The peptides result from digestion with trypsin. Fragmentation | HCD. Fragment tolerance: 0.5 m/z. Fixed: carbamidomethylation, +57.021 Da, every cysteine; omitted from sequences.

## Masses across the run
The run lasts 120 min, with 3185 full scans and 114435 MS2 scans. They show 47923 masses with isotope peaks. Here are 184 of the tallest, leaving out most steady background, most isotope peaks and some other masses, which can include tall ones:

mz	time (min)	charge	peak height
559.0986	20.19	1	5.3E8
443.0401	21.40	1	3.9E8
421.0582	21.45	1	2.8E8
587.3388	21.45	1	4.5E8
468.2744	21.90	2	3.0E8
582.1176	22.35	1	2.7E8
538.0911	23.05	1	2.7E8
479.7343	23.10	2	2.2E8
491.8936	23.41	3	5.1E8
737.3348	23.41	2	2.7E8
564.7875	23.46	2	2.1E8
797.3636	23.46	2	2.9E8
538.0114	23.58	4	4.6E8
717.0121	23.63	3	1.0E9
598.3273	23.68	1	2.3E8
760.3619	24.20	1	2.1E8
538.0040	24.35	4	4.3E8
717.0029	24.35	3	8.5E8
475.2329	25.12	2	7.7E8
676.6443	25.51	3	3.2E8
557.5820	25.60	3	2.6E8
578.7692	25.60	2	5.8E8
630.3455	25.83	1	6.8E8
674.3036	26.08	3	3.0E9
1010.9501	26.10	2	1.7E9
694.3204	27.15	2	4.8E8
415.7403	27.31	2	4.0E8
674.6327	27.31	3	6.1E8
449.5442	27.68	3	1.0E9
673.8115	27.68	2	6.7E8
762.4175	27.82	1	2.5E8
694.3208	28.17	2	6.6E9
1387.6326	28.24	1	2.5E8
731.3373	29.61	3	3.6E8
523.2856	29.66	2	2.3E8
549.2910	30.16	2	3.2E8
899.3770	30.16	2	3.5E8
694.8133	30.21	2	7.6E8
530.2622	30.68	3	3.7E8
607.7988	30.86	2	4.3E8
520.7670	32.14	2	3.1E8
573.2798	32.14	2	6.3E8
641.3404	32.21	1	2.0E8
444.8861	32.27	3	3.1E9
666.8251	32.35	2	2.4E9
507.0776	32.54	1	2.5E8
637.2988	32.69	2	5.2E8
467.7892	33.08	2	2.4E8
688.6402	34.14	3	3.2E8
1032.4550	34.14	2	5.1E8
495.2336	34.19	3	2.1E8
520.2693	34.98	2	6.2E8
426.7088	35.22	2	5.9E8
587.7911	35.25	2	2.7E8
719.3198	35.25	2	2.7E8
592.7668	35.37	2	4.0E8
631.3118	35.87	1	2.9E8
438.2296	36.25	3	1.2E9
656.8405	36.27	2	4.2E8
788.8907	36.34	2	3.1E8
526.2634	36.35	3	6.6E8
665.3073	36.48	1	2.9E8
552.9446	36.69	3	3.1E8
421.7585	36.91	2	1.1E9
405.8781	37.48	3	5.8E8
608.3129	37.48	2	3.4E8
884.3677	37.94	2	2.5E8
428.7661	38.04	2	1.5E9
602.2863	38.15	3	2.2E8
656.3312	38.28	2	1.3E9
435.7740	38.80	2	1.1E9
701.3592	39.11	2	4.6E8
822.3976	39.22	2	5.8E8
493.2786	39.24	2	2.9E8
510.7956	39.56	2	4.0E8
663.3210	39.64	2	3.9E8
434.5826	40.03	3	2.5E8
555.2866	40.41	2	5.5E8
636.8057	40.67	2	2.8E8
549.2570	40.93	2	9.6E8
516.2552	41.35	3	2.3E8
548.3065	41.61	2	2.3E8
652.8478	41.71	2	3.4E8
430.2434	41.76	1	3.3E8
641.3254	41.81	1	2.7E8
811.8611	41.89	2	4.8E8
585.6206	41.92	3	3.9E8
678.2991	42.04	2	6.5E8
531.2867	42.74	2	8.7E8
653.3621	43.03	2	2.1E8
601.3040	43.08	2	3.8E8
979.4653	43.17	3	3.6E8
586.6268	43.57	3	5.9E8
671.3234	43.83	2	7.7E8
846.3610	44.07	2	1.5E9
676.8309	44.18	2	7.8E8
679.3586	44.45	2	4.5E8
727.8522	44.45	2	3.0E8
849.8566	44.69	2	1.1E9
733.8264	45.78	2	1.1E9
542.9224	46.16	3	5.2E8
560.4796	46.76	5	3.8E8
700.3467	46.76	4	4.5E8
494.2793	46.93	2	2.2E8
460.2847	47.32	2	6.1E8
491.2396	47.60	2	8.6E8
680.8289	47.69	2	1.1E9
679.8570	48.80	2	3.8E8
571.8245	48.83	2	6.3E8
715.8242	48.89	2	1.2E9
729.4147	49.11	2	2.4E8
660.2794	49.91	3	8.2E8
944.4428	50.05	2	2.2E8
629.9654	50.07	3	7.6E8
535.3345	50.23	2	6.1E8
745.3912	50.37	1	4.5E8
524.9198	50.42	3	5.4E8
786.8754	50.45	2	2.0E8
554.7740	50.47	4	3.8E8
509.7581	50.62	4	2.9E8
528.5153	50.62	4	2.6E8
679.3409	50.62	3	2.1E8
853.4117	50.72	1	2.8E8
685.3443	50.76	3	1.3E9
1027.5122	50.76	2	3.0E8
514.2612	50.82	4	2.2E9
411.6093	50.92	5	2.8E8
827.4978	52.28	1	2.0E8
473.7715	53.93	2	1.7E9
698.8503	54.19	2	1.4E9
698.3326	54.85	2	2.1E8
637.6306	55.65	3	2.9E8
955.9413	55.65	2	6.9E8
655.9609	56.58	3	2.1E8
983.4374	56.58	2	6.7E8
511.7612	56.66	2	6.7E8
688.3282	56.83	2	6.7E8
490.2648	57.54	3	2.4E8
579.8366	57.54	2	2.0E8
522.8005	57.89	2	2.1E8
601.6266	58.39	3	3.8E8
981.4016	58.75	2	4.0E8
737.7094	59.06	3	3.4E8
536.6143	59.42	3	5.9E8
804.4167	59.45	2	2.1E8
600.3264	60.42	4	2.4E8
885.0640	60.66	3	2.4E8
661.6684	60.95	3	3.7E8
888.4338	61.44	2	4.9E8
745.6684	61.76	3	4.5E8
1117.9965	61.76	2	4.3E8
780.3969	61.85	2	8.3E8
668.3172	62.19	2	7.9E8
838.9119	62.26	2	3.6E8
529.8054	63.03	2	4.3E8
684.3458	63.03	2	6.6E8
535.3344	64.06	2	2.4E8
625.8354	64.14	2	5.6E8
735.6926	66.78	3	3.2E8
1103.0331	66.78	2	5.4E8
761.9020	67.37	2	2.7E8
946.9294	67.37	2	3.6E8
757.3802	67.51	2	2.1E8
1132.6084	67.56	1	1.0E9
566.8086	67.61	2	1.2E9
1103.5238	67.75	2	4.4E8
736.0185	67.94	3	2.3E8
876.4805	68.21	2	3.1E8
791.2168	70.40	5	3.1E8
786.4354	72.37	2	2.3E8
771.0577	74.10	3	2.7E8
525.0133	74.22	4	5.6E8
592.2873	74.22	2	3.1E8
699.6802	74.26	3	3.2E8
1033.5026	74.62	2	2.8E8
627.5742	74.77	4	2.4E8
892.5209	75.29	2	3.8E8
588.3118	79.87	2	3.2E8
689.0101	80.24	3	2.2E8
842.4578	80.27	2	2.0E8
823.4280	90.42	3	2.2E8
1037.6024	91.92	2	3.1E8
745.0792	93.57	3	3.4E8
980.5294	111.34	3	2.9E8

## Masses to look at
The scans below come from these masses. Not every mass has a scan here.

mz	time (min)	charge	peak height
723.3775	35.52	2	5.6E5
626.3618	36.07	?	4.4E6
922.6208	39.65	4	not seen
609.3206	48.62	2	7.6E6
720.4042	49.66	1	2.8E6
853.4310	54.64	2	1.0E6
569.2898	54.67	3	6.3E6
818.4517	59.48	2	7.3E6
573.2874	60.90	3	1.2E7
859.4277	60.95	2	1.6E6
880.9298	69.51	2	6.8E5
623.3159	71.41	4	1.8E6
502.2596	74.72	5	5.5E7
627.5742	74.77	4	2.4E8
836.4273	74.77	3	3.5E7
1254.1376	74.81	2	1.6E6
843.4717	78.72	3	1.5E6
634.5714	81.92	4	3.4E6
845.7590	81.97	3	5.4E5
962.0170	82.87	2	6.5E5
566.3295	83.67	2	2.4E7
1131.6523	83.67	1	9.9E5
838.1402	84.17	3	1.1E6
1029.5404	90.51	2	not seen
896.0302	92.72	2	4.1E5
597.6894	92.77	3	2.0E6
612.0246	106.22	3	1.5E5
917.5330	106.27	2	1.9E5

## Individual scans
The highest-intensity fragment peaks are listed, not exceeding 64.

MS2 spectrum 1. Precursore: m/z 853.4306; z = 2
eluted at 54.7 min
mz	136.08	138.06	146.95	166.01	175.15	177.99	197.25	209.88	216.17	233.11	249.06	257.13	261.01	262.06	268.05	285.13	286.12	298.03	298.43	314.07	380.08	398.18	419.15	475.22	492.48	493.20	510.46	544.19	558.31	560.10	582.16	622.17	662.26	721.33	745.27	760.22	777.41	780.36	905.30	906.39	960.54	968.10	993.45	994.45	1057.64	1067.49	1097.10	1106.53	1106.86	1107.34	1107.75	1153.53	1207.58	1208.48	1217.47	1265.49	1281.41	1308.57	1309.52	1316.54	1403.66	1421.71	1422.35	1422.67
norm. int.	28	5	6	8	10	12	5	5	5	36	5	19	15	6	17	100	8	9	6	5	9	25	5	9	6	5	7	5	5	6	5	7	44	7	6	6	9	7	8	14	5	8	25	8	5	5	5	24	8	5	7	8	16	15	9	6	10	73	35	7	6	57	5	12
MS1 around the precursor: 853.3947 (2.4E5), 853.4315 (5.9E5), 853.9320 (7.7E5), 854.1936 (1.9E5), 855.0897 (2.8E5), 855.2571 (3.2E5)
Identified fragments: 175.15 is y1+; 662.26 is y6+; 777.41 is y7+; 906.39 is y8+; 993.45 is y9+; 1106.53 is y10+; 1207.58 is y11+; 1308.57 is y12+; 1421.71 is y13+; 285.13 is b2+; 398.18 is b3+; 558.31 is b10++; 475.22 is y4-NH3+; 1403.66 is y13-H2O+; 268.05 is b2-NH3+; 582.16 is b5-H2O+; 257.13 is a2+; 380.08 is b3-H2O+ or y7-H2O++; 136.08 is imm. Y; 994.45 is y9+ M+1; 1208.48 is y11+ M+1; 1309.52 is y12+ M+1
Best match: FHITTLSEDAVGPYR - near certain, 99%

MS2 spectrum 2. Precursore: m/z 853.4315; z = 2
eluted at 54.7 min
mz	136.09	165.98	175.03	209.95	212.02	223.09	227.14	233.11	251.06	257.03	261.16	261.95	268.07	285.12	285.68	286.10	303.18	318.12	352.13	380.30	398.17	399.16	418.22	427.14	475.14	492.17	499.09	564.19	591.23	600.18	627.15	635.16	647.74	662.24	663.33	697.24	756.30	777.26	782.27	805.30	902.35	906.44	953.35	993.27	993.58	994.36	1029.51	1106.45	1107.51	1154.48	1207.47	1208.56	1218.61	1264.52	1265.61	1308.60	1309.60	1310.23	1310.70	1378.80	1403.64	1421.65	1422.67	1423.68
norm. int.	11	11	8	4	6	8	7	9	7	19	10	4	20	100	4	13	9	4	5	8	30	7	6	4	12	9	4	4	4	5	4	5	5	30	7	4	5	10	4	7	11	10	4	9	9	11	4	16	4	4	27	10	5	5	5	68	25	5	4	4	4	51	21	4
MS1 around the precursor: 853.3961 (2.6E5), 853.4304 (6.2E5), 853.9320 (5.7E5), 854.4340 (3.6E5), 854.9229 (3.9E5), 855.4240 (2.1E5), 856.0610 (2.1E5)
The same precursor as scan 1 and at about the same time. Recurring here: scan 1's y6+, y7+, y8+, y9+, y10+, y11+, y12+ and y13+.
Identified fragments: 175.03 is y1+; 492.17 is y4+; 591.23 is y5+; 662.24 is y6+; 777.26 is y7+; 906.44 is y8+; 993.27 is y9+; 1106.45 is y10+; 1207.47 is y11+; 1308.60 is y12+; 1421.65 is y13+; 285.12 is b2+; 398.17 is b3+; 499.09 is b4+; 600.18 is b5+; 418.22 is y3-NH3+; 475.14 is y4-NH3+; 1403.64 is y13-H2O+; 268.07 is b2-NH3+; 782.27 is b7-H2O+; 257.03 is a2+; 380.30 is y7-H2O++ or b3-H2O+; 136.09 is imm. Y; 399.16 is b3+ M+1; 663.33 is y6+ M+1; 1107.51 is y10+ M+1; 1208.56 is y11+ M+1; 1309.60 is y12+ M+1; 1422.67 is y13+ M+1
Best match: FHITTLSEDAVGPYR - near certain, 99%

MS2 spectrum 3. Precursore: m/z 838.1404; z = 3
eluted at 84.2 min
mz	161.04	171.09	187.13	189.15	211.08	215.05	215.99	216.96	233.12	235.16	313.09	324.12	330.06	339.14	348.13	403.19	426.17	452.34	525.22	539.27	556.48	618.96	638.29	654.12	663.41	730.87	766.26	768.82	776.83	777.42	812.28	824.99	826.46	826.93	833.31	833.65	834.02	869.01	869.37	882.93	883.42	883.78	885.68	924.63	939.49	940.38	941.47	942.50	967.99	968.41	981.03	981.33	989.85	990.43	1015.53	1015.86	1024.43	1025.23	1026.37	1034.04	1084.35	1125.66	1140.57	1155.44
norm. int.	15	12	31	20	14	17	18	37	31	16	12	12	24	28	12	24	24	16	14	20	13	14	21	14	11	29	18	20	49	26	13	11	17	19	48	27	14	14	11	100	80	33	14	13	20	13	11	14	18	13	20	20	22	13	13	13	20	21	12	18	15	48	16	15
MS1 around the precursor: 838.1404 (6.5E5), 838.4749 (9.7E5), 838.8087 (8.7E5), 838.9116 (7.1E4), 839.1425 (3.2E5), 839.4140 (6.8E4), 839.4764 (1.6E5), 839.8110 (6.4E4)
Identified fragments: 233.12 is y2+; 348.13 is y3+; 211.08 is b2+; 324.12 is b3+; 452.34 is b4+; 539.27 is b5+; 638.29 is b6+; 766.26 is b7+; 1125.66 is b10+; 776.83 is b14++; 833.31 is b15++; 882.93 is b16++; 939.49 is b17++; 990.43 is b18++; 1034.04 is b19++; 1140.57 is b21++; 330.06 is y3-H2O+; 942.50 is y9-H2O+
Best match: LPLQSVKMLDVRGDIVLTSVDTL - near certain, 99%

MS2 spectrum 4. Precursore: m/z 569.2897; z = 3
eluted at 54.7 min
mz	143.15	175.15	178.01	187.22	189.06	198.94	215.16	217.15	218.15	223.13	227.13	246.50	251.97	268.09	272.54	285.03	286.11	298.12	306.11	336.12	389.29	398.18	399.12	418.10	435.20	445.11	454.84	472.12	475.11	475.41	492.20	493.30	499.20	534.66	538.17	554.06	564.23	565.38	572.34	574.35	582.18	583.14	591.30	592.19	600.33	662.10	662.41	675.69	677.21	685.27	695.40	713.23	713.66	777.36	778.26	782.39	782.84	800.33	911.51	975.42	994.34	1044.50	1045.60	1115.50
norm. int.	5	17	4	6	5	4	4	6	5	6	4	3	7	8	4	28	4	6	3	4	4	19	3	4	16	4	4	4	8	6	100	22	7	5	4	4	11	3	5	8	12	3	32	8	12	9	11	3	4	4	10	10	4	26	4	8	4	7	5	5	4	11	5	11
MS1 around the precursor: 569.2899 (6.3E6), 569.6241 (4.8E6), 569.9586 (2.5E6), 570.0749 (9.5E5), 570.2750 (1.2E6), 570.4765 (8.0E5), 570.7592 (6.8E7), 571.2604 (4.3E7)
The same neutral mass as scan 1, in a different charge state and at about the same time. Shared peaks include scan 1's b2+, b3+, y1+, y6+ and y7+.
Identified fragments: 175.15 is y1+; 435.20 is y3+; 492.20 is y4+; 591.30 is y5+; 662.41 is y6+; 777.36 is y7+; 389.29 is y7++; 285.03 is b2+; 143.15 is b2++; 398.18 is b3+; 499.20 is b4+; 600.33 is b5+; 713.23 is b6+; 800.33 is b7+; 1044.50 is b9+; 1115.50 is b10+; 475.11 is y4-NH3+; 574.35 is y5-NH3+; 975.42 is y9-H2O+; 268.09 is b2-NH3+; 582.18 is b5-H2O+; 695.40 is b6-H2O+; 782.39 is b7-H2O+; 399.12 is b3+ M+1; 493.30 is y4+ M+1; 583.14 is b5-H2O+ M+1; 592.19 is y5+ M+1; 778.26 is y7+ M+1; 1045.60 is b9+ M+1
Best match: FHITTLSEDAVGPYR - near certain, 99%

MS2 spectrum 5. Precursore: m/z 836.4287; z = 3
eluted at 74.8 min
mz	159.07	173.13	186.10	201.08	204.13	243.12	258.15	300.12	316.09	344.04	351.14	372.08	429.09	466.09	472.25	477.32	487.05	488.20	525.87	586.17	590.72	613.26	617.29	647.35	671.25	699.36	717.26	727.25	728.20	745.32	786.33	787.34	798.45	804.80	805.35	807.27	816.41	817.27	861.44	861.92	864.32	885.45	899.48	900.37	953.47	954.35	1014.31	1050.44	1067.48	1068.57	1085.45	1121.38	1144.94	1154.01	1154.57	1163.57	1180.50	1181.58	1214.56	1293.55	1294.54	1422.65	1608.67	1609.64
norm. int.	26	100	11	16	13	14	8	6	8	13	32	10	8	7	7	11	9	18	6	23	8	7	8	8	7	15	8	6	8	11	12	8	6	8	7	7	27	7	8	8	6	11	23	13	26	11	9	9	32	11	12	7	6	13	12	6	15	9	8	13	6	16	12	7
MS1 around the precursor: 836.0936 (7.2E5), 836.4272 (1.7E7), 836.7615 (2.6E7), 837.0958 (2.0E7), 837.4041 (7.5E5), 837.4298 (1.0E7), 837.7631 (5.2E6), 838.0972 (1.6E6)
Identified fragments: 204.13 is y2+; 351.14 is y3+; 488.20 is y4+; 617.29 is y5+; 745.32 is y6+; 816.41 is y7+; 953.47 is y8+; 477.32 is y8++; 1067.48 is y9+; 1180.50 is y10+; 590.72 is y10++; 1293.55 is y11+; 647.35 is y11++; 1422.65 is y12+; 1608.67 is y13+; 804.80 is y13++; 861.92 is y14++; 1154.01 is y20++; 201.08 is b2+; 258.15 is b3+; 344.04 is b7++; 786.33 is b8+; 899.48 is b9+; 1085.45 is b10+; 1214.56 is b11+; 186.10 is y2-H2O+; 727.25 is y6-H2O+; 728.20 is y6-NH3+; 798.45 is y7-H2O+; 1050.44 is y9-NH3+; 1163.57 is y10-NH3+; 1144.94 is y20-H2O++; 173.13 is a2+; 159.07 is imm. W; 817.27 is y7+ M+1; 900.37 is b9+ M+1; 954.35 is y8+ M+1; 1068.57 is y9+ M+1; 1181.58 is y10+ M+1; 1294.54 is y11+ M+1; 1609.64 is y13+ M+1
Best match: TVGGKEDVIWELLNHAQEHFGK - near certain, 99%

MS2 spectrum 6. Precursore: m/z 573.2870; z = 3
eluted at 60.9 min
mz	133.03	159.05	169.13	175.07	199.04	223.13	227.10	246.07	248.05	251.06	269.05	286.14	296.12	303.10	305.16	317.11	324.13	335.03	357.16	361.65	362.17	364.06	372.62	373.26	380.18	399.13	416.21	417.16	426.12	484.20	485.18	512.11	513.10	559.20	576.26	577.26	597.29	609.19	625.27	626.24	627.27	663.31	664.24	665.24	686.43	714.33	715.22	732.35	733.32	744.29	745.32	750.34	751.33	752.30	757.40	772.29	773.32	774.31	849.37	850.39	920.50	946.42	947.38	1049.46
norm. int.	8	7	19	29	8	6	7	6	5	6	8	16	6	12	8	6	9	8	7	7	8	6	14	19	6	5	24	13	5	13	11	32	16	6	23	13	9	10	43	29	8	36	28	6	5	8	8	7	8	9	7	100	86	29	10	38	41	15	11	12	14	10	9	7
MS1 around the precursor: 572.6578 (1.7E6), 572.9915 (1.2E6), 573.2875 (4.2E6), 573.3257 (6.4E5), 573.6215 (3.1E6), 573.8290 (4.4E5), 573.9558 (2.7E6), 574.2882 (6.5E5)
Identified fragments: 175.07 is y1+; 303.10 is y2+; 416.21 is y3+; 576.26 is y4+; 663.31 is y5+; 750.34 is y6+; 849.37 is y7+; 946.42 is y8+; 512.11 is b4+; 625.27 is b5+; 286.14 is y2-NH3+; 399.13 is y3-NH3+; 559.20 is y4-NH3+; 732.35 is y6-H2O+; 733.32 is y6-NH3+; 357.16 is b3-H2O+; 484.20 is a4+; 597.29 is a5+; 744.29 is a6+; 772.29 is b6+ or b13++; 159.05 is imm. W
Best match: STWHIFPVSSCIQR - near certain, 99%

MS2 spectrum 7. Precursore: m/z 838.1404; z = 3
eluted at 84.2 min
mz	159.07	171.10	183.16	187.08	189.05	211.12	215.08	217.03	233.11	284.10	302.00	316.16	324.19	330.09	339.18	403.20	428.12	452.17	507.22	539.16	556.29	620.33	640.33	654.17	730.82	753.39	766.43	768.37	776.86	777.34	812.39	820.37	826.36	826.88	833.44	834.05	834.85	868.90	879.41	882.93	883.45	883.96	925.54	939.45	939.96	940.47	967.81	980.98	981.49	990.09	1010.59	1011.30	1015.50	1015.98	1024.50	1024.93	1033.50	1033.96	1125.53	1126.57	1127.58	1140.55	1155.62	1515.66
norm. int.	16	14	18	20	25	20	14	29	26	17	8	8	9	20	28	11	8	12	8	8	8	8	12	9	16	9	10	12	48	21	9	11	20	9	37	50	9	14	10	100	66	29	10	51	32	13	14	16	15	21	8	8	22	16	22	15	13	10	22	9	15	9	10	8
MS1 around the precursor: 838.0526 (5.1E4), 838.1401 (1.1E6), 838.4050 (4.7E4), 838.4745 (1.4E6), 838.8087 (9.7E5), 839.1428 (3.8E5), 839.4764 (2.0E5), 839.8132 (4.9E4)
Same precursor as scan 3 and at about the same time. Shared peaks include that scan's b10+, b14++, b15++, b16++, b17++, b18++, b21++ and y2+.
Identified fragments: 233.11 is y2+; 211.12 is b2+; 324.19 is b3+; 452.17 is b4+; 539.16 is b5+; 766.43 is b7+; 1010.59 is b9+; 1125.53 is b10+; 776.86 is b14++; 833.44 is b15++; 556.29 is b15+++; 882.93 is b16++; 939.45 is b17++; 990.09 is b18++; 1033.50 is b19++; 1140.55 is b21++; 215.08 is y2-H2O+; 330.09 is y3-H2O+; 620.33 is b6-H2O+; 879.41 is b8-H2O+; 183.16 is a2+; 1126.57 is b10+ M+1
Best match: LPLQSVKMLDVRGDIVLTSVDTL - near certain, 99%

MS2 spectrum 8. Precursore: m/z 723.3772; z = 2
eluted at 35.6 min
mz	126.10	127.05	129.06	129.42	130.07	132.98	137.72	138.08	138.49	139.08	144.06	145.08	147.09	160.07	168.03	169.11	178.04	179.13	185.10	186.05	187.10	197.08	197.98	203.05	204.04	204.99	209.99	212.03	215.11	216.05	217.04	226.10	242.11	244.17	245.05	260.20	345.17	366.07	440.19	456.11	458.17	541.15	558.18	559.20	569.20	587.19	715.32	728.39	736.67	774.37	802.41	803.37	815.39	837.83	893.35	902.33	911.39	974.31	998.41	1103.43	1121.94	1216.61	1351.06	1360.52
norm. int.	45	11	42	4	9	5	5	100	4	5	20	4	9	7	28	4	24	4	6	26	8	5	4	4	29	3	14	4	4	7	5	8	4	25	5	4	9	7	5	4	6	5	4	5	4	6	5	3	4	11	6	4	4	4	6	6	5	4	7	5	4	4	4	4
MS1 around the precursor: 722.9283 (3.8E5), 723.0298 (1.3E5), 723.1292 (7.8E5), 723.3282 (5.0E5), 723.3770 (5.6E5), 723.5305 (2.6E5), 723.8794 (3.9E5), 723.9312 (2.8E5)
Identified fragments: 147.09 is y1+; 260.20 is y2+; 1103.43 is y9+; 1216.61 is y10+; 587.19 is b5+; 815.39 is b7+; 129.06 is y1-H2O+; 242.11 is y2-H2O+; 728.39 is y6-H2O+; 212.03 is b2-H2O+; 569.20 is b5-H2O+; 559.20 is a5+
Best match: KTIEDLDENQLK - very likely, 90%

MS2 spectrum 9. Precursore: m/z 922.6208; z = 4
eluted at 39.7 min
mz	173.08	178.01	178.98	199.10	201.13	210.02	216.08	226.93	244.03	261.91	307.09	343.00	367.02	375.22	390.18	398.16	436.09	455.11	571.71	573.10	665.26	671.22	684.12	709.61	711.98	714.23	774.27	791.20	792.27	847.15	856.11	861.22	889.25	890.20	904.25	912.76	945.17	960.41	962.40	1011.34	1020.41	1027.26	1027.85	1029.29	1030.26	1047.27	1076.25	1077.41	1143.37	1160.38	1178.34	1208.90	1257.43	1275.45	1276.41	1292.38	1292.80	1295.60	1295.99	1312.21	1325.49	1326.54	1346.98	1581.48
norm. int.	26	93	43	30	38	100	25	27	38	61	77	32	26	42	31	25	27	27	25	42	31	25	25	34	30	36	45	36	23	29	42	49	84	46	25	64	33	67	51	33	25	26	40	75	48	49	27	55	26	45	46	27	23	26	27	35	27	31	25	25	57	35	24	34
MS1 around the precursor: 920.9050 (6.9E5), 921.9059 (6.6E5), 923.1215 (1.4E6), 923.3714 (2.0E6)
Identified fragments: 307.09 is y2+; 436.09 is y3+; 573.10 is y4+; 861.22 is y6+; 962.40 is y7+; 1077.41 is y8+; 1178.34 is y9+; 1292.38 is y10+; 1581.48 is y12+; 791.20 is y12++; 912.76 is y14++; 1027.26 is y16++; 1076.25 is y17++; 390.18 is b3+; 244.03 is b4++; 889.25 is b8+; 960.41 is b9+; 1047.27 is b10+; 1160.38 is b11+; 1275.45 is b12+; 684.12 is y5-NH3+; 1029.29 is b10-H2O+; 1143.37 is b11-NH3+; 571.71 is b11-H2O++; 1257.43 is b12-H2O+; 890.20 is b8+ M+1; 1030.26 is b10-H2O+ M+1
Best match: KTCPEGSEASLDTCVDINECENTDTCQHECK - near certain, 99%

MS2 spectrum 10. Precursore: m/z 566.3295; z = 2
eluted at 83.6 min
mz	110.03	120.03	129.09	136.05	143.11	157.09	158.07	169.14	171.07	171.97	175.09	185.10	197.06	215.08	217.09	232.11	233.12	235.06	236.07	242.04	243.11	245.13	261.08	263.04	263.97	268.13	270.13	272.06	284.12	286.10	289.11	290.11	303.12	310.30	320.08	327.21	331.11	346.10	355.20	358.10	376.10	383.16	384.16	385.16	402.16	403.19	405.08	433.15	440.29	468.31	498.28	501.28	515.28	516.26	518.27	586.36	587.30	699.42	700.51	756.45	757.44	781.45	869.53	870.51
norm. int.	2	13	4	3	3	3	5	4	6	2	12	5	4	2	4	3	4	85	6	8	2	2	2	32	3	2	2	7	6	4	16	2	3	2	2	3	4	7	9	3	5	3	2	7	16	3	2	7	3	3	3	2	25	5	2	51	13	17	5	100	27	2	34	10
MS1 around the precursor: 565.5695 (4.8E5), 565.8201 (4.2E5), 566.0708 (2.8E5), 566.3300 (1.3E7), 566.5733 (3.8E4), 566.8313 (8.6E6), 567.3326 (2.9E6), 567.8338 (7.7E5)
Identified fragments: 175.09 is y1+; 232.11 is y2+; 289.11 is y3+; 402.16 is y4+; 515.28 is y5+; 586.36 is y6+; 699.42 is y7+; 756.45 is y8+; 869.53 is y9+; 263.04 is b2+; 376.10 is b3+; 433.15 is b4+; 157.09 is y1-H2O+; 158.07 is y1-NH3+; 215.08 is y2-NH3+; 272.06 is y3-NH3+; 385.16 is y4-NH3+; 498.28 is y5-NH3+; 245.13 is b2-H2O+; 358.10 is b3-H2O+; 235.06 is a2+; 405.08 is a4+; 518.27 is a5+; 120.03 is imm. F; 403.19 is y4+ M+1; 516.26 is y5+ M+1; 587.30 is y6+ M+1; 700.51 is y7+ M+1; 757.44 is y8+ M+1; 870.51 is y9+ M+1
Best match: DFLGLALLGGR - near certain, 99%

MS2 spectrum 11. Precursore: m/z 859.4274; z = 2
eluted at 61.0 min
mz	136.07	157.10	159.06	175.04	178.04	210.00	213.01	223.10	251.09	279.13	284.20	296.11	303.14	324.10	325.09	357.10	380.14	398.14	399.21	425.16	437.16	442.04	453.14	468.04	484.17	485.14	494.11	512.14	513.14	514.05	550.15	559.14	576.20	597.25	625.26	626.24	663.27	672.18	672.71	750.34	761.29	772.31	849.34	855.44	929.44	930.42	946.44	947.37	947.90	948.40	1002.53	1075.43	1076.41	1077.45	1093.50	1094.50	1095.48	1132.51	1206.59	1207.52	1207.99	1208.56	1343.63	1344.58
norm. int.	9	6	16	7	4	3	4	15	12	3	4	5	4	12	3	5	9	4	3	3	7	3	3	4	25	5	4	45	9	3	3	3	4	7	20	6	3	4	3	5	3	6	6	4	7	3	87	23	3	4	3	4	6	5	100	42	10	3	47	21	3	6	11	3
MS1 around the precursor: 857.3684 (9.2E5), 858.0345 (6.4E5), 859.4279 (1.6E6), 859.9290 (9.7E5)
The same neutral mass as scan 6, in a different charge state and at about the same time. The peaks in common include that scan's b5+, y1+, y2+, y4+, y5+, y6+, y7+ and y8+.
Identified fragments: 175.04 is y1+; 303.14 is y2+; 576.20 is y4+; 663.27 is y5+; 750.34 is y6+; 849.34 is y7+; 425.16 is y7++; 946.44 is y8+; 1093.50 is y9+; 1206.59 is y10+; 1343.63 is y11+; 512.14 is b4+; 625.26 is b5+; 772.31 is b6+; 157.10 is y1-H2O+; 398.14 is y3-H2O+; 559.14 is y4-NH3+; 929.44 is y8-NH3+; 1075.43 is y9-H2O+; 1076.41 is y9-NH3+; 357.10 is b3-H2O+; 494.11 is b4-H2O+; 484.17 is a4+; 597.25 is a5+; 159.06 is imm. W; 513.14 is b4+ M+1; 626.24 is b5+ M+1; 930.42 is y8-NH3+ M+1; 947.37 is y8+ M+1; 1094.50 is y9+ M+1; 1207.52 is y10+ M+1; 1344.58 is y11+ M+1
Best match: STWHIFPVSSCIQR - near certain, 99%

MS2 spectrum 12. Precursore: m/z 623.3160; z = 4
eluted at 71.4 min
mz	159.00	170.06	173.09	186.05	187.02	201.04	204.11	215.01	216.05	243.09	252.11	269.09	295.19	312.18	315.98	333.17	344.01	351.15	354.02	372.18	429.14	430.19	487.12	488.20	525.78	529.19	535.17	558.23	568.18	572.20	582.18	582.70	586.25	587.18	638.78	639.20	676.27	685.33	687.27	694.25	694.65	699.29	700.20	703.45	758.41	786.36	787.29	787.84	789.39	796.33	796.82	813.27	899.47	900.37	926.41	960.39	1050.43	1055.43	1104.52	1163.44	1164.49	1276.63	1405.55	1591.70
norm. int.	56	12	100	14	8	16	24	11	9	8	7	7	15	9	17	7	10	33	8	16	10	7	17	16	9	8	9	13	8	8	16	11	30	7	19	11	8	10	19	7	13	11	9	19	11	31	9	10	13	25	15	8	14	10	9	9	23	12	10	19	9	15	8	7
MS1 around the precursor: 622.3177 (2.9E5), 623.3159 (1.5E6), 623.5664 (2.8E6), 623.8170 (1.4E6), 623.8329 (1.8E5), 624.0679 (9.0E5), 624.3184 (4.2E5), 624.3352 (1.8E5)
Identified fragments: 204.11 is y2+; 351.15 is y3+; 488.20 is y4+; 1050.43 is y9+; 1163.44 is y10+; 1276.63 is y11+; 638.78 is y11++; 1405.55 is y12+; 703.45 is y12++; 1591.70 is y13+; 796.33 is y13++; 960.39 is y16++; 201.04 is b2+; 572.20 is b6+; 687.27 is b7+; 786.36 is b8+; 899.47 is b9+; 186.05 is y2-H2O+; 333.17 is y3-H2O+; 694.25 is y12-H2O++; 173.09 is a2+; 582.70 is b16+++ or y10++; 787.84 is y13-NH3++ or y13-H2O++; 159.00 is imm. W; 787.29 is b8+ M+1; 900.37 is b9+ M+1; 1164.49 is y10+ M+1
Best match: TVGGKEDVIWELLN(-nh3)HAQEHFGK - toss-up, 40%; TVGGKEDVIWELLNHAQ(-nh3)EHFGK - long shot, 30%
Positional isomers that this scan does not fully resolve.

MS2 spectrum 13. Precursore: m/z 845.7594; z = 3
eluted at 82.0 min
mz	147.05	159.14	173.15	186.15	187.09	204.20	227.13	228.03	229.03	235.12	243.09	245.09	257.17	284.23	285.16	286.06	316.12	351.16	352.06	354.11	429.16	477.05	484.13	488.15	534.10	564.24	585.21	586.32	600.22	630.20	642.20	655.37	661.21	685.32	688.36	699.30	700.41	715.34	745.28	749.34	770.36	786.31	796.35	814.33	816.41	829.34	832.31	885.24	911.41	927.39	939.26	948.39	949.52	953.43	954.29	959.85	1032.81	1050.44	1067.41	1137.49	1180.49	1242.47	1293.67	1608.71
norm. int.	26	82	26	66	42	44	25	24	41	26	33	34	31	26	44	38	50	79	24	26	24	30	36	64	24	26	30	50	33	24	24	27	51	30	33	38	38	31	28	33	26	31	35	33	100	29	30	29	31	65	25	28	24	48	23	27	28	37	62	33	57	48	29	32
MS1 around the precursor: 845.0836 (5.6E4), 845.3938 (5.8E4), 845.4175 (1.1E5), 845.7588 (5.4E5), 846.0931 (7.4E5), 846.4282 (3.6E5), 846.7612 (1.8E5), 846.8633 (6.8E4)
Compared with scan 5, the neutral mass is about 27.99 Da heavier. The peaks in common include that scan's y4+, y6+, y7+, y8+, y9+, y10+, y11+ and y13+. Shifted by that mass: that scan's b2+ to 229.03, b8+ to 814.33, b9+ to 927.39, b11+ to 1242.47.
Identified fragments: 147.05 is y1+; 204.20 is y2+; 351.16 is y3+; 488.15 is y4+; 745.28 is y6+; 816.41 is y7+; 953.43 is y8+; 1067.41 is y9+; 534.10 is y9++; 1180.49 is y10+; 1293.67 is y11+; 1608.71 is y13+; 911.41 is y15++; 1032.81 is y17++; 229.03 is b2+; 600.22 is b6+; 715.34 is b7+; 814.33 is b8+; 927.39 is b9+; 1242.47 is b11+; 227.13 is b5-H2O++; 959.85 is b17++ or y16-NH3++; 159.14 is imm. W; 352.06 is y3+ M+1; 954.29 is y8+ M+1
Best match: (fo)-TVGGKEDVIWELLNHAQEHFGK - very likely, 85%

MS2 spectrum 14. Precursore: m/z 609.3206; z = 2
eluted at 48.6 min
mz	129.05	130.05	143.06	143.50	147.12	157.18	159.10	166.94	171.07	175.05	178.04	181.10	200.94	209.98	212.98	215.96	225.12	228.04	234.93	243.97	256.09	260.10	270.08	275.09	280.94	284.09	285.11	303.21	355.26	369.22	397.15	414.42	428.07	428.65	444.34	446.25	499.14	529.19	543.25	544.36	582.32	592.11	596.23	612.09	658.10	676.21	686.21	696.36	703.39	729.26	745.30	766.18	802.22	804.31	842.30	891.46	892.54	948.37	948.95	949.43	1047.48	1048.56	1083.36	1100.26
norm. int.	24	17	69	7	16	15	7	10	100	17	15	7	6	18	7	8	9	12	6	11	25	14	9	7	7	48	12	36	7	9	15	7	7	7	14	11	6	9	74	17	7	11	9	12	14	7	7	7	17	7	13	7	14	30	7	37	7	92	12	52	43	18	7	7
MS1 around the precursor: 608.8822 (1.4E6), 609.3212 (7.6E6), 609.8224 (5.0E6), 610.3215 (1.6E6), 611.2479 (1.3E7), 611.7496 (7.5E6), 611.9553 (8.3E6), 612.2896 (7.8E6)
Identified fragments: 147.12 is y1+; 260.10 is y2+; 446.25 is y3+; 543.25 is y4+; 703.39 is y5+; 804.31 is y6+; 891.46 is y7+; 948.37 is y8+; 1047.48 is y9+; 171.07 is b2+; 270.08 is b3+; 129.05 is y1-H2O+; 686.21 is y5-NH3+; 143.06 is a2+; 159.10 is imm. W; 544.36 is y4+ M+1; 892.54 is y7+ M+1; 1048.56 is y9+ M+1
Best match: VAVGSTCPWLK - near certain, 99%

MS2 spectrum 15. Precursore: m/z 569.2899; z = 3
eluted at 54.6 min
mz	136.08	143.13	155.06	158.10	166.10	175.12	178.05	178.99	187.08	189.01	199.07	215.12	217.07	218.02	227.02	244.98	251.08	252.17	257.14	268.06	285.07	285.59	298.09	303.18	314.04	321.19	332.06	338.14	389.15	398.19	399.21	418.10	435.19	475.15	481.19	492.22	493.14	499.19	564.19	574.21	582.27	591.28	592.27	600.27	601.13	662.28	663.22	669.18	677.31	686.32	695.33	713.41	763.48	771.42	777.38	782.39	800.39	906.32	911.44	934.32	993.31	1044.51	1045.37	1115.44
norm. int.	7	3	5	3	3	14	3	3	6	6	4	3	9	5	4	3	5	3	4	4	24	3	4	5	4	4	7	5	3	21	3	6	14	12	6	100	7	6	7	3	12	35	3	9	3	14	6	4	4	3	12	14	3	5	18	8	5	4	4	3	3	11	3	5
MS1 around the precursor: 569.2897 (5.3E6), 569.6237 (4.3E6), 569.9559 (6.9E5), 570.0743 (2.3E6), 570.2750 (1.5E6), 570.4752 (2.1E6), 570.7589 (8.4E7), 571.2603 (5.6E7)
The same neutral mass as scan 2, at another charge and at about the same time. Shared peaks include that scan's b4+, b5+, y1+, y4+, y5+, y6+, y7+ and y8+.
Identified fragments: 175.12 is y1+; 338.14 is y2+; 435.19 is y3+; 492.22 is y4+; 591.28 is y5+; 662.28 is y6+; 777.38 is y7+; 389.15 is y7++; 906.32 is y8+; 285.07 is b2+; 398.19 is b3+; 499.19 is b4+; 600.27 is b5+; 713.41 is b6+; 800.39 is b7+; 1044.51 is b9+; 1115.44 is b10+; 475.15 is y4-NH3+; 574.21 is y5-NH3+; 481.19 is b4-H2O+; 582.27 is b5-H2O+; 695.33 is b6-H2O+; 782.39 is b7-H2O+; 911.44 is b8-H2O+; 257.14 is a2+; 136.08 is imm. Y; 399.21 is b3+ M+1; 493.14 is y4+ M+1; 592.27 is y5+ M+1; 601.13 is b5+ M+1; 663.22 is y6+ M+1; 1045.37 is b9+ M+1
Best match: FHITTLSEDAVGPYR - near certain, 99%

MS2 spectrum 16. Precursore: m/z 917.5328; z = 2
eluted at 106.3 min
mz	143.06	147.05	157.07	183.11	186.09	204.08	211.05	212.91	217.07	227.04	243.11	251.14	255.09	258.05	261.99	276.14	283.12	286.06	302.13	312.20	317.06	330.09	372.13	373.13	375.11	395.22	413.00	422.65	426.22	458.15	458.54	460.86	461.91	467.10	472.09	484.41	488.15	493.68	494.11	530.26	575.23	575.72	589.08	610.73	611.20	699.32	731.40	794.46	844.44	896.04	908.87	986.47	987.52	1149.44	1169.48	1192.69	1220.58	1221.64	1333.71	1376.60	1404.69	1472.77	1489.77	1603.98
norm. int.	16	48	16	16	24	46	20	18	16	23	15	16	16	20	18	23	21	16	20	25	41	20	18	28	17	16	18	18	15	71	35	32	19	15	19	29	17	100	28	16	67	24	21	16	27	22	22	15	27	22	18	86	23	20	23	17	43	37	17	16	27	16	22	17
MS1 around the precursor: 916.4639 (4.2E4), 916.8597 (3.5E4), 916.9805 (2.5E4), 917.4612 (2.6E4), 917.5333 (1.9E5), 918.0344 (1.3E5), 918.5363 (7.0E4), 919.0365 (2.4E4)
Identified fragments: -
Best match: unassigned

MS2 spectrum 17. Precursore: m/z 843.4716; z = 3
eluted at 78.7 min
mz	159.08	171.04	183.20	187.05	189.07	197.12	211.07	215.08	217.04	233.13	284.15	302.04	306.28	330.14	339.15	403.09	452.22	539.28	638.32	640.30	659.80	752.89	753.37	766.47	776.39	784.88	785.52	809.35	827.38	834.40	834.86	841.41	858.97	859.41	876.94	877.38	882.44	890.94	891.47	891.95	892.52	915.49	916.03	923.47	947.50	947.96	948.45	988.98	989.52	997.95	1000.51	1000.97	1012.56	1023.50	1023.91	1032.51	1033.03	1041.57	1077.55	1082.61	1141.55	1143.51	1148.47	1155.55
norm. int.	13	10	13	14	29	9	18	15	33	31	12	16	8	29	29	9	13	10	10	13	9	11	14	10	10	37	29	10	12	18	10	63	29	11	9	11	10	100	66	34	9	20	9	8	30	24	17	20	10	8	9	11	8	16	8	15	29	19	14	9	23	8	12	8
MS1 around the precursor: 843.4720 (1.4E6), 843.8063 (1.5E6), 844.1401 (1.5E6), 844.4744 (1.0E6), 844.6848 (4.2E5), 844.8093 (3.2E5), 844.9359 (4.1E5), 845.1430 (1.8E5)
Against scan 3, this peptide measures about 15.99 Da heavier. The peaks in common include that scan's b2+, b4+, b5+, b6+, b7+ and y2+. Moved by the same mass, divided by the ion's charge: that scan's b10+ to 1141.55, b14++ to 784.88, b15++ to 841.41, b16++ to 890.94, b17++ to 947.50.
Identified fragments: 233.13 is y2+; 211.07 is b2+; 452.22 is b4+; 539.28 is b5+; 638.32 is b6+; 766.47 is b7+; 1141.55 is b10+; 784.88 is b14++; 841.41 is b15++; 890.94 is b16++; 947.50 is b17++; 997.95 is b18++; 1041.57 is b19++; 1148.47 is b21++; 330.14 is y3-H2O+
Best match: LPLQSVKM(ox)LDVRGDIVLTSVDTL - near certain, 99%

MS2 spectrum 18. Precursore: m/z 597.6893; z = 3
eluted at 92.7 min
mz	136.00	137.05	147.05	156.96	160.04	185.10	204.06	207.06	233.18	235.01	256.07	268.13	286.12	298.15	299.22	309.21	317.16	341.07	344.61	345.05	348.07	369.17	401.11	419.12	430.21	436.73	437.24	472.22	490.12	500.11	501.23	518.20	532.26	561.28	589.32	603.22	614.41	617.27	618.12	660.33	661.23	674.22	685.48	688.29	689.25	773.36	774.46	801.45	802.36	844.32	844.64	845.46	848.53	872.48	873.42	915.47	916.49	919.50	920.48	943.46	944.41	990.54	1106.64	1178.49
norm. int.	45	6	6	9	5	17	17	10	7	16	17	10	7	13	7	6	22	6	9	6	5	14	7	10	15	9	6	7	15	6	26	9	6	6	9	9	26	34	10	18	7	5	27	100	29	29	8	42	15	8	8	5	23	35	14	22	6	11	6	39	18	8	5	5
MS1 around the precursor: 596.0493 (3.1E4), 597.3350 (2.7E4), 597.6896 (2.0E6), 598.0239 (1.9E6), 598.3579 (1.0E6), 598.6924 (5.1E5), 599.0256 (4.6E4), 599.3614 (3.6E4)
Identified fragments: 147.05 is y1+; 204.06 is y2+; 317.16 is y3+; 430.21 is y4+; 501.23 is y5+; 614.41 is y6+; 685.48 is y7+; 848.53 is y8+; 919.50 is y9+; 990.54 is y10+; 518.20 is b4+; 617.27 is b5+; 309.21 is b5++; 688.29 is b6+; 344.61 is b6++; 801.45 is b7+; 401.11 is b7++; 872.48 is b8+; 436.73 is b8++; 943.46 is b9+; 472.22 is b9++; 1106.64 is b10+; 500.11 is b4-H2O+; 660.33 is a6+; 773.36 is a7+; 589.32 is b11++ or a5+; 136.00 is imm. Y; 618.12 is b5+ M+1; 689.25 is b6+ M+1; 802.36 is b7+ M+1; 873.42 is b8+ M+1; 920.48 is y9+ M+1; 944.41 is b9+ M+1
Best match: RPYTVAIAAYALALLGK - near certain, 99%

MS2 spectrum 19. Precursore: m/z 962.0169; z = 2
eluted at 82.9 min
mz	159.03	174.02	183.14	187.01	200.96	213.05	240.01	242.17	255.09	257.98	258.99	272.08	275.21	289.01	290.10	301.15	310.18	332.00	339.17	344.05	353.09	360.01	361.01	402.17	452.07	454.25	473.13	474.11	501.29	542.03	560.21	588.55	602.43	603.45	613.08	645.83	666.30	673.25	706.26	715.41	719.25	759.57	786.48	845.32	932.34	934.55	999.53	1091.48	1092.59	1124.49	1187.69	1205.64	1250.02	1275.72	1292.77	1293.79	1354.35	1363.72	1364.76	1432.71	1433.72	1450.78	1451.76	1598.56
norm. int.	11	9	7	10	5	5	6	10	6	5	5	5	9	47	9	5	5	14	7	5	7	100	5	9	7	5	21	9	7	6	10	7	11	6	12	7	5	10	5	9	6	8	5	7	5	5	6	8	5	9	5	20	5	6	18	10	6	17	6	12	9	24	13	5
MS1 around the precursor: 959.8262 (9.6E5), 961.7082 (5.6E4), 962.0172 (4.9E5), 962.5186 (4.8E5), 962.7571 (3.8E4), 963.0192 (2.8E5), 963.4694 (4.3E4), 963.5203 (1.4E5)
Identified fragments: 275.21 is y2+; 501.29 is y4+; 602.43 is y5+; 715.41 is y6+; 786.48 is y7+; 1091.48 is y10+; 1205.64 is y11+; 1292.77 is y12+; 1363.72 is y13+; 1450.78 is y14+; 174.02 is b1+; 289.01 is b2+; 360.01 is b3+; 473.13 is b4+; 560.21 is b5+; 1187.69 is y11-H2O+; 1275.72 is y12-NH3+; 1432.71 is y14-H2O+; 542.03 is b5-H2O+; 613.08 is b6-H2O+; 332.00 is a3+; 361.01 is b3+ M+1; 474.11 is b4+ M+1; 1092.59 is y10+ M+1; 1293.79 is y12+ M+1; 1364.76 is y13+ M+1; 1451.76 is y14+ M+1
Best match: (ac)-MDALSASNGTFALTLLKK - near certain, 99%

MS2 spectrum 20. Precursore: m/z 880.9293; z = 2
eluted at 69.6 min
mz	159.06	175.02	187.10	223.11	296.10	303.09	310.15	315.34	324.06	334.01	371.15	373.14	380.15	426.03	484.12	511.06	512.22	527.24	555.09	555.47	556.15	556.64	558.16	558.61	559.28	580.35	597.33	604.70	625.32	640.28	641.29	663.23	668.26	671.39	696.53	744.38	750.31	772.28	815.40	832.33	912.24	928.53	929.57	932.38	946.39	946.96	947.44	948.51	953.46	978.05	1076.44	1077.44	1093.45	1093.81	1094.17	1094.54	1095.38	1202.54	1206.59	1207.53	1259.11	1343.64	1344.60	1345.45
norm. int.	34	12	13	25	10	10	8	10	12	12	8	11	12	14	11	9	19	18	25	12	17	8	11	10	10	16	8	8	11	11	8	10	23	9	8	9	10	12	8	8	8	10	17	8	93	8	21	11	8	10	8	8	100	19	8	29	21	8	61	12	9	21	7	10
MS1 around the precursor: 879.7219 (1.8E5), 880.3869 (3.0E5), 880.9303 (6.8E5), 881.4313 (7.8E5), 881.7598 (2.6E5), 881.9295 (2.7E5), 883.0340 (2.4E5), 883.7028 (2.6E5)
Relative to scan 11, this peptide measures about 43.00 Da heavier. Shared peaks include that scan's y1+, y2+, y5+, y6+, y8+, y9+, y10+ and y11+. Moved by the same mass: that scan's b4+ to 555.09, b5+ to 668.26, b6+ to 815.40.
Identified fragments: 175.02 is y1+; 303.09 is y2+; 663.23 is y5+; 750.31 is y6+; 946.39 is y8+; 1093.45 is y9+; 1206.59 is y10+; 1343.64 is y11+; 555.09 is b4+; 668.26 is b5+; 815.40 is b6+; 912.24 is b7+; 1345.45 is b11+; 558.16 is y4-H2O+; 832.33 is y7-NH3+; 1076.44 is y9-NH3+; 527.24 is a4+; 640.28 is a5+; 159.06 is imm. W; 1207.53 is y10+ M+1; 1344.60 is y11+ M+1
Best match: (carb)-STWHIFPVSSCIQR - likely, 80%

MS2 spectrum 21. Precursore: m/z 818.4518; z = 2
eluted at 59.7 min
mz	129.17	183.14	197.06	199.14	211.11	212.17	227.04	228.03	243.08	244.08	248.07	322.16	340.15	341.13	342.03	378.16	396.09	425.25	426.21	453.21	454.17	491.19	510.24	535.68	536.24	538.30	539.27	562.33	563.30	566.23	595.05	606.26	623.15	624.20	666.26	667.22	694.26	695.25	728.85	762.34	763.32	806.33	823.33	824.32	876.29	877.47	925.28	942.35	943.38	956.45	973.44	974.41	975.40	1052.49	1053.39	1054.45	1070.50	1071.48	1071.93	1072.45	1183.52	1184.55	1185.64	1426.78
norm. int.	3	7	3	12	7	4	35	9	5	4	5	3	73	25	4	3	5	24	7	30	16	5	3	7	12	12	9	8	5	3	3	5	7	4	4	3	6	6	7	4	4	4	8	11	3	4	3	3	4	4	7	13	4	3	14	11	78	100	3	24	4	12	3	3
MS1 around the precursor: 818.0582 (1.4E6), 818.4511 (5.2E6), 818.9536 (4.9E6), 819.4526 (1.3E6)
Identified fragments: 248.07 is y2+; 562.33 is y5+; 762.34 is y7+; 973.44 is y9+; 1070.50 is y10+; 536.24 is y10++; 1183.52 is y11+; 211.11 is b2+; 340.15 is b3+; 453.21 is b4+; 566.23 is b5+; 956.45 is y9-NH3+; 1052.49 is y10-H2O+; 1053.39 is y10-NH3+; 322.16 is b3-H2O+; 183.14 is a2+; 425.25 is a4+; 538.30 is a5+; 1054.45 is y10-NH3+ M+1
Best match: IPELLPPNSINAETK - near certain, 99%

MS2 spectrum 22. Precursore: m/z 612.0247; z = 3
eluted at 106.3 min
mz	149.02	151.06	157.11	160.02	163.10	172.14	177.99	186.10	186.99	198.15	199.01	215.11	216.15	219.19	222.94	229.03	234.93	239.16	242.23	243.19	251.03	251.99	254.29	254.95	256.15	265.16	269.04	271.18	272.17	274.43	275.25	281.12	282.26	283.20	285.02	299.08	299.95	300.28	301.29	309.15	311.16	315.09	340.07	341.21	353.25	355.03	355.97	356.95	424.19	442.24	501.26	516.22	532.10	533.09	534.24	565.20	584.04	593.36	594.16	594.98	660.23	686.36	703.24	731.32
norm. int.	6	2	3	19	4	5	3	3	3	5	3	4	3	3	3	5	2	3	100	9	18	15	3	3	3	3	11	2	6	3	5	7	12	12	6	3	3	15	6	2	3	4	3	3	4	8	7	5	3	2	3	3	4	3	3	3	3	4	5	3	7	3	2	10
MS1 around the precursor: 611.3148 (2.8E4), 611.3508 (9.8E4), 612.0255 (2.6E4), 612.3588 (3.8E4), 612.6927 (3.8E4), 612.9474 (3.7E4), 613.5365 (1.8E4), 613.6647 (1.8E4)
Identified fragments: -
Best match: unassigned

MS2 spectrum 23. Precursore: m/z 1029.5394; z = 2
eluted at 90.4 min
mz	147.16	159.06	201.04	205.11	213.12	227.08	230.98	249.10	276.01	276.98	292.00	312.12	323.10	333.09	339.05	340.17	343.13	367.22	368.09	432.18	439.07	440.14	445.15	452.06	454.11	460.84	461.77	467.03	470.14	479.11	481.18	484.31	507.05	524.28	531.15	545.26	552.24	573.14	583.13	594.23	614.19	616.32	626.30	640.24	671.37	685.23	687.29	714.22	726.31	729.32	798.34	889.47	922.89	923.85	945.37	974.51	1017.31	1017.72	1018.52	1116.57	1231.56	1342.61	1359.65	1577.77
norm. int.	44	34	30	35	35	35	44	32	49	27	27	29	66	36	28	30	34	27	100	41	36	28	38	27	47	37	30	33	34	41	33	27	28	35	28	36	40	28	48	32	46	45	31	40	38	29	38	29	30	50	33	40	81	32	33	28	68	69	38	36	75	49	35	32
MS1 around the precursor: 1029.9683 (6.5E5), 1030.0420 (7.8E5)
Identified fragments: 147.16 is y1+; 333.09 is y3+; 432.18 is y4+; 545.26 is y5+; 616.32 is y6+; 729.32 is y7+; 889.47 is y8+; 1017.31 is y10+; 1116.57 is y11+; 1231.56 is y12+; 1359.65 is y13+; 1577.77 is y15+; 205.11 is b2+; 368.09 is b3+; 481.18 is b4+; 552.24 is b5+; 340.17 is a3+
Best match: GFYLAFQDVGACIALVSVK - near certain, 99%

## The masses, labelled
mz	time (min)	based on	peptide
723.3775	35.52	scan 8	KTIEDLDENQLK
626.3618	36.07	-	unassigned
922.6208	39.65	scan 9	KTCPEGSEASLDTCVDINECENTDTCQHECK
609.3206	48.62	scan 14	VAVGSTCPWLK
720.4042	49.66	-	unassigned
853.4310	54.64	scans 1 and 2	FHITTLSEDAVGPYR
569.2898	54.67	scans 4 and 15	FHITTLSEDAVGPYR
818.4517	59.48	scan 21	IPELLPPNSINAETK
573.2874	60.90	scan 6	STWHIFPVSSCIQR
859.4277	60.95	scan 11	STWHIFPVSSCIQR
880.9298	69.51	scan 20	(carb)-STWHIFPVSSCIQR (uncertain)
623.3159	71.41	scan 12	TVGGKEDVIWELLN(-nh3)HAQEHFGK (only a guess)
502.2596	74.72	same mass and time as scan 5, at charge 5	TVGGKEDVIWELLNHAQEHFGK
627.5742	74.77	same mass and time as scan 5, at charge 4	TVGGKEDVIWELLNHAQEHFGK
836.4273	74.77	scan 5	TVGGKEDVIWELLNHAQEHFGK
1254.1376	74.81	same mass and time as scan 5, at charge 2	TVGGKEDVIWELLNHAQEHFGK
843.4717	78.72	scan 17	LPLQSVKM(ox)LDVRGDIVLTSVDTL
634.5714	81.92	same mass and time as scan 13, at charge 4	(fo)-TVGGKEDVIWELLNHAQEHFGK
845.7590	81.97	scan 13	(fo)-TVGGKEDVIWELLNHAQEHFGK
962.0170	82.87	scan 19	(ac)-MDALSASNGTFALTLLKK
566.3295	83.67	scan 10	DFLGLALLGGR
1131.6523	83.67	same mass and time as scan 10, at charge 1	DFLGLALLGGR
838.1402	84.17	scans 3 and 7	LPLQSVKMLDVRGDIVLTSVDTL
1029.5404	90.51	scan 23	GFYLAFQDVGACIALVSVK
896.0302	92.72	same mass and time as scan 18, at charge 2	RPYTVAIAAYALALLGK
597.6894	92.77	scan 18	RPYTVAIAAYALALLGK
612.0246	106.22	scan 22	unassigned
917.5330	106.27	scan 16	unassigned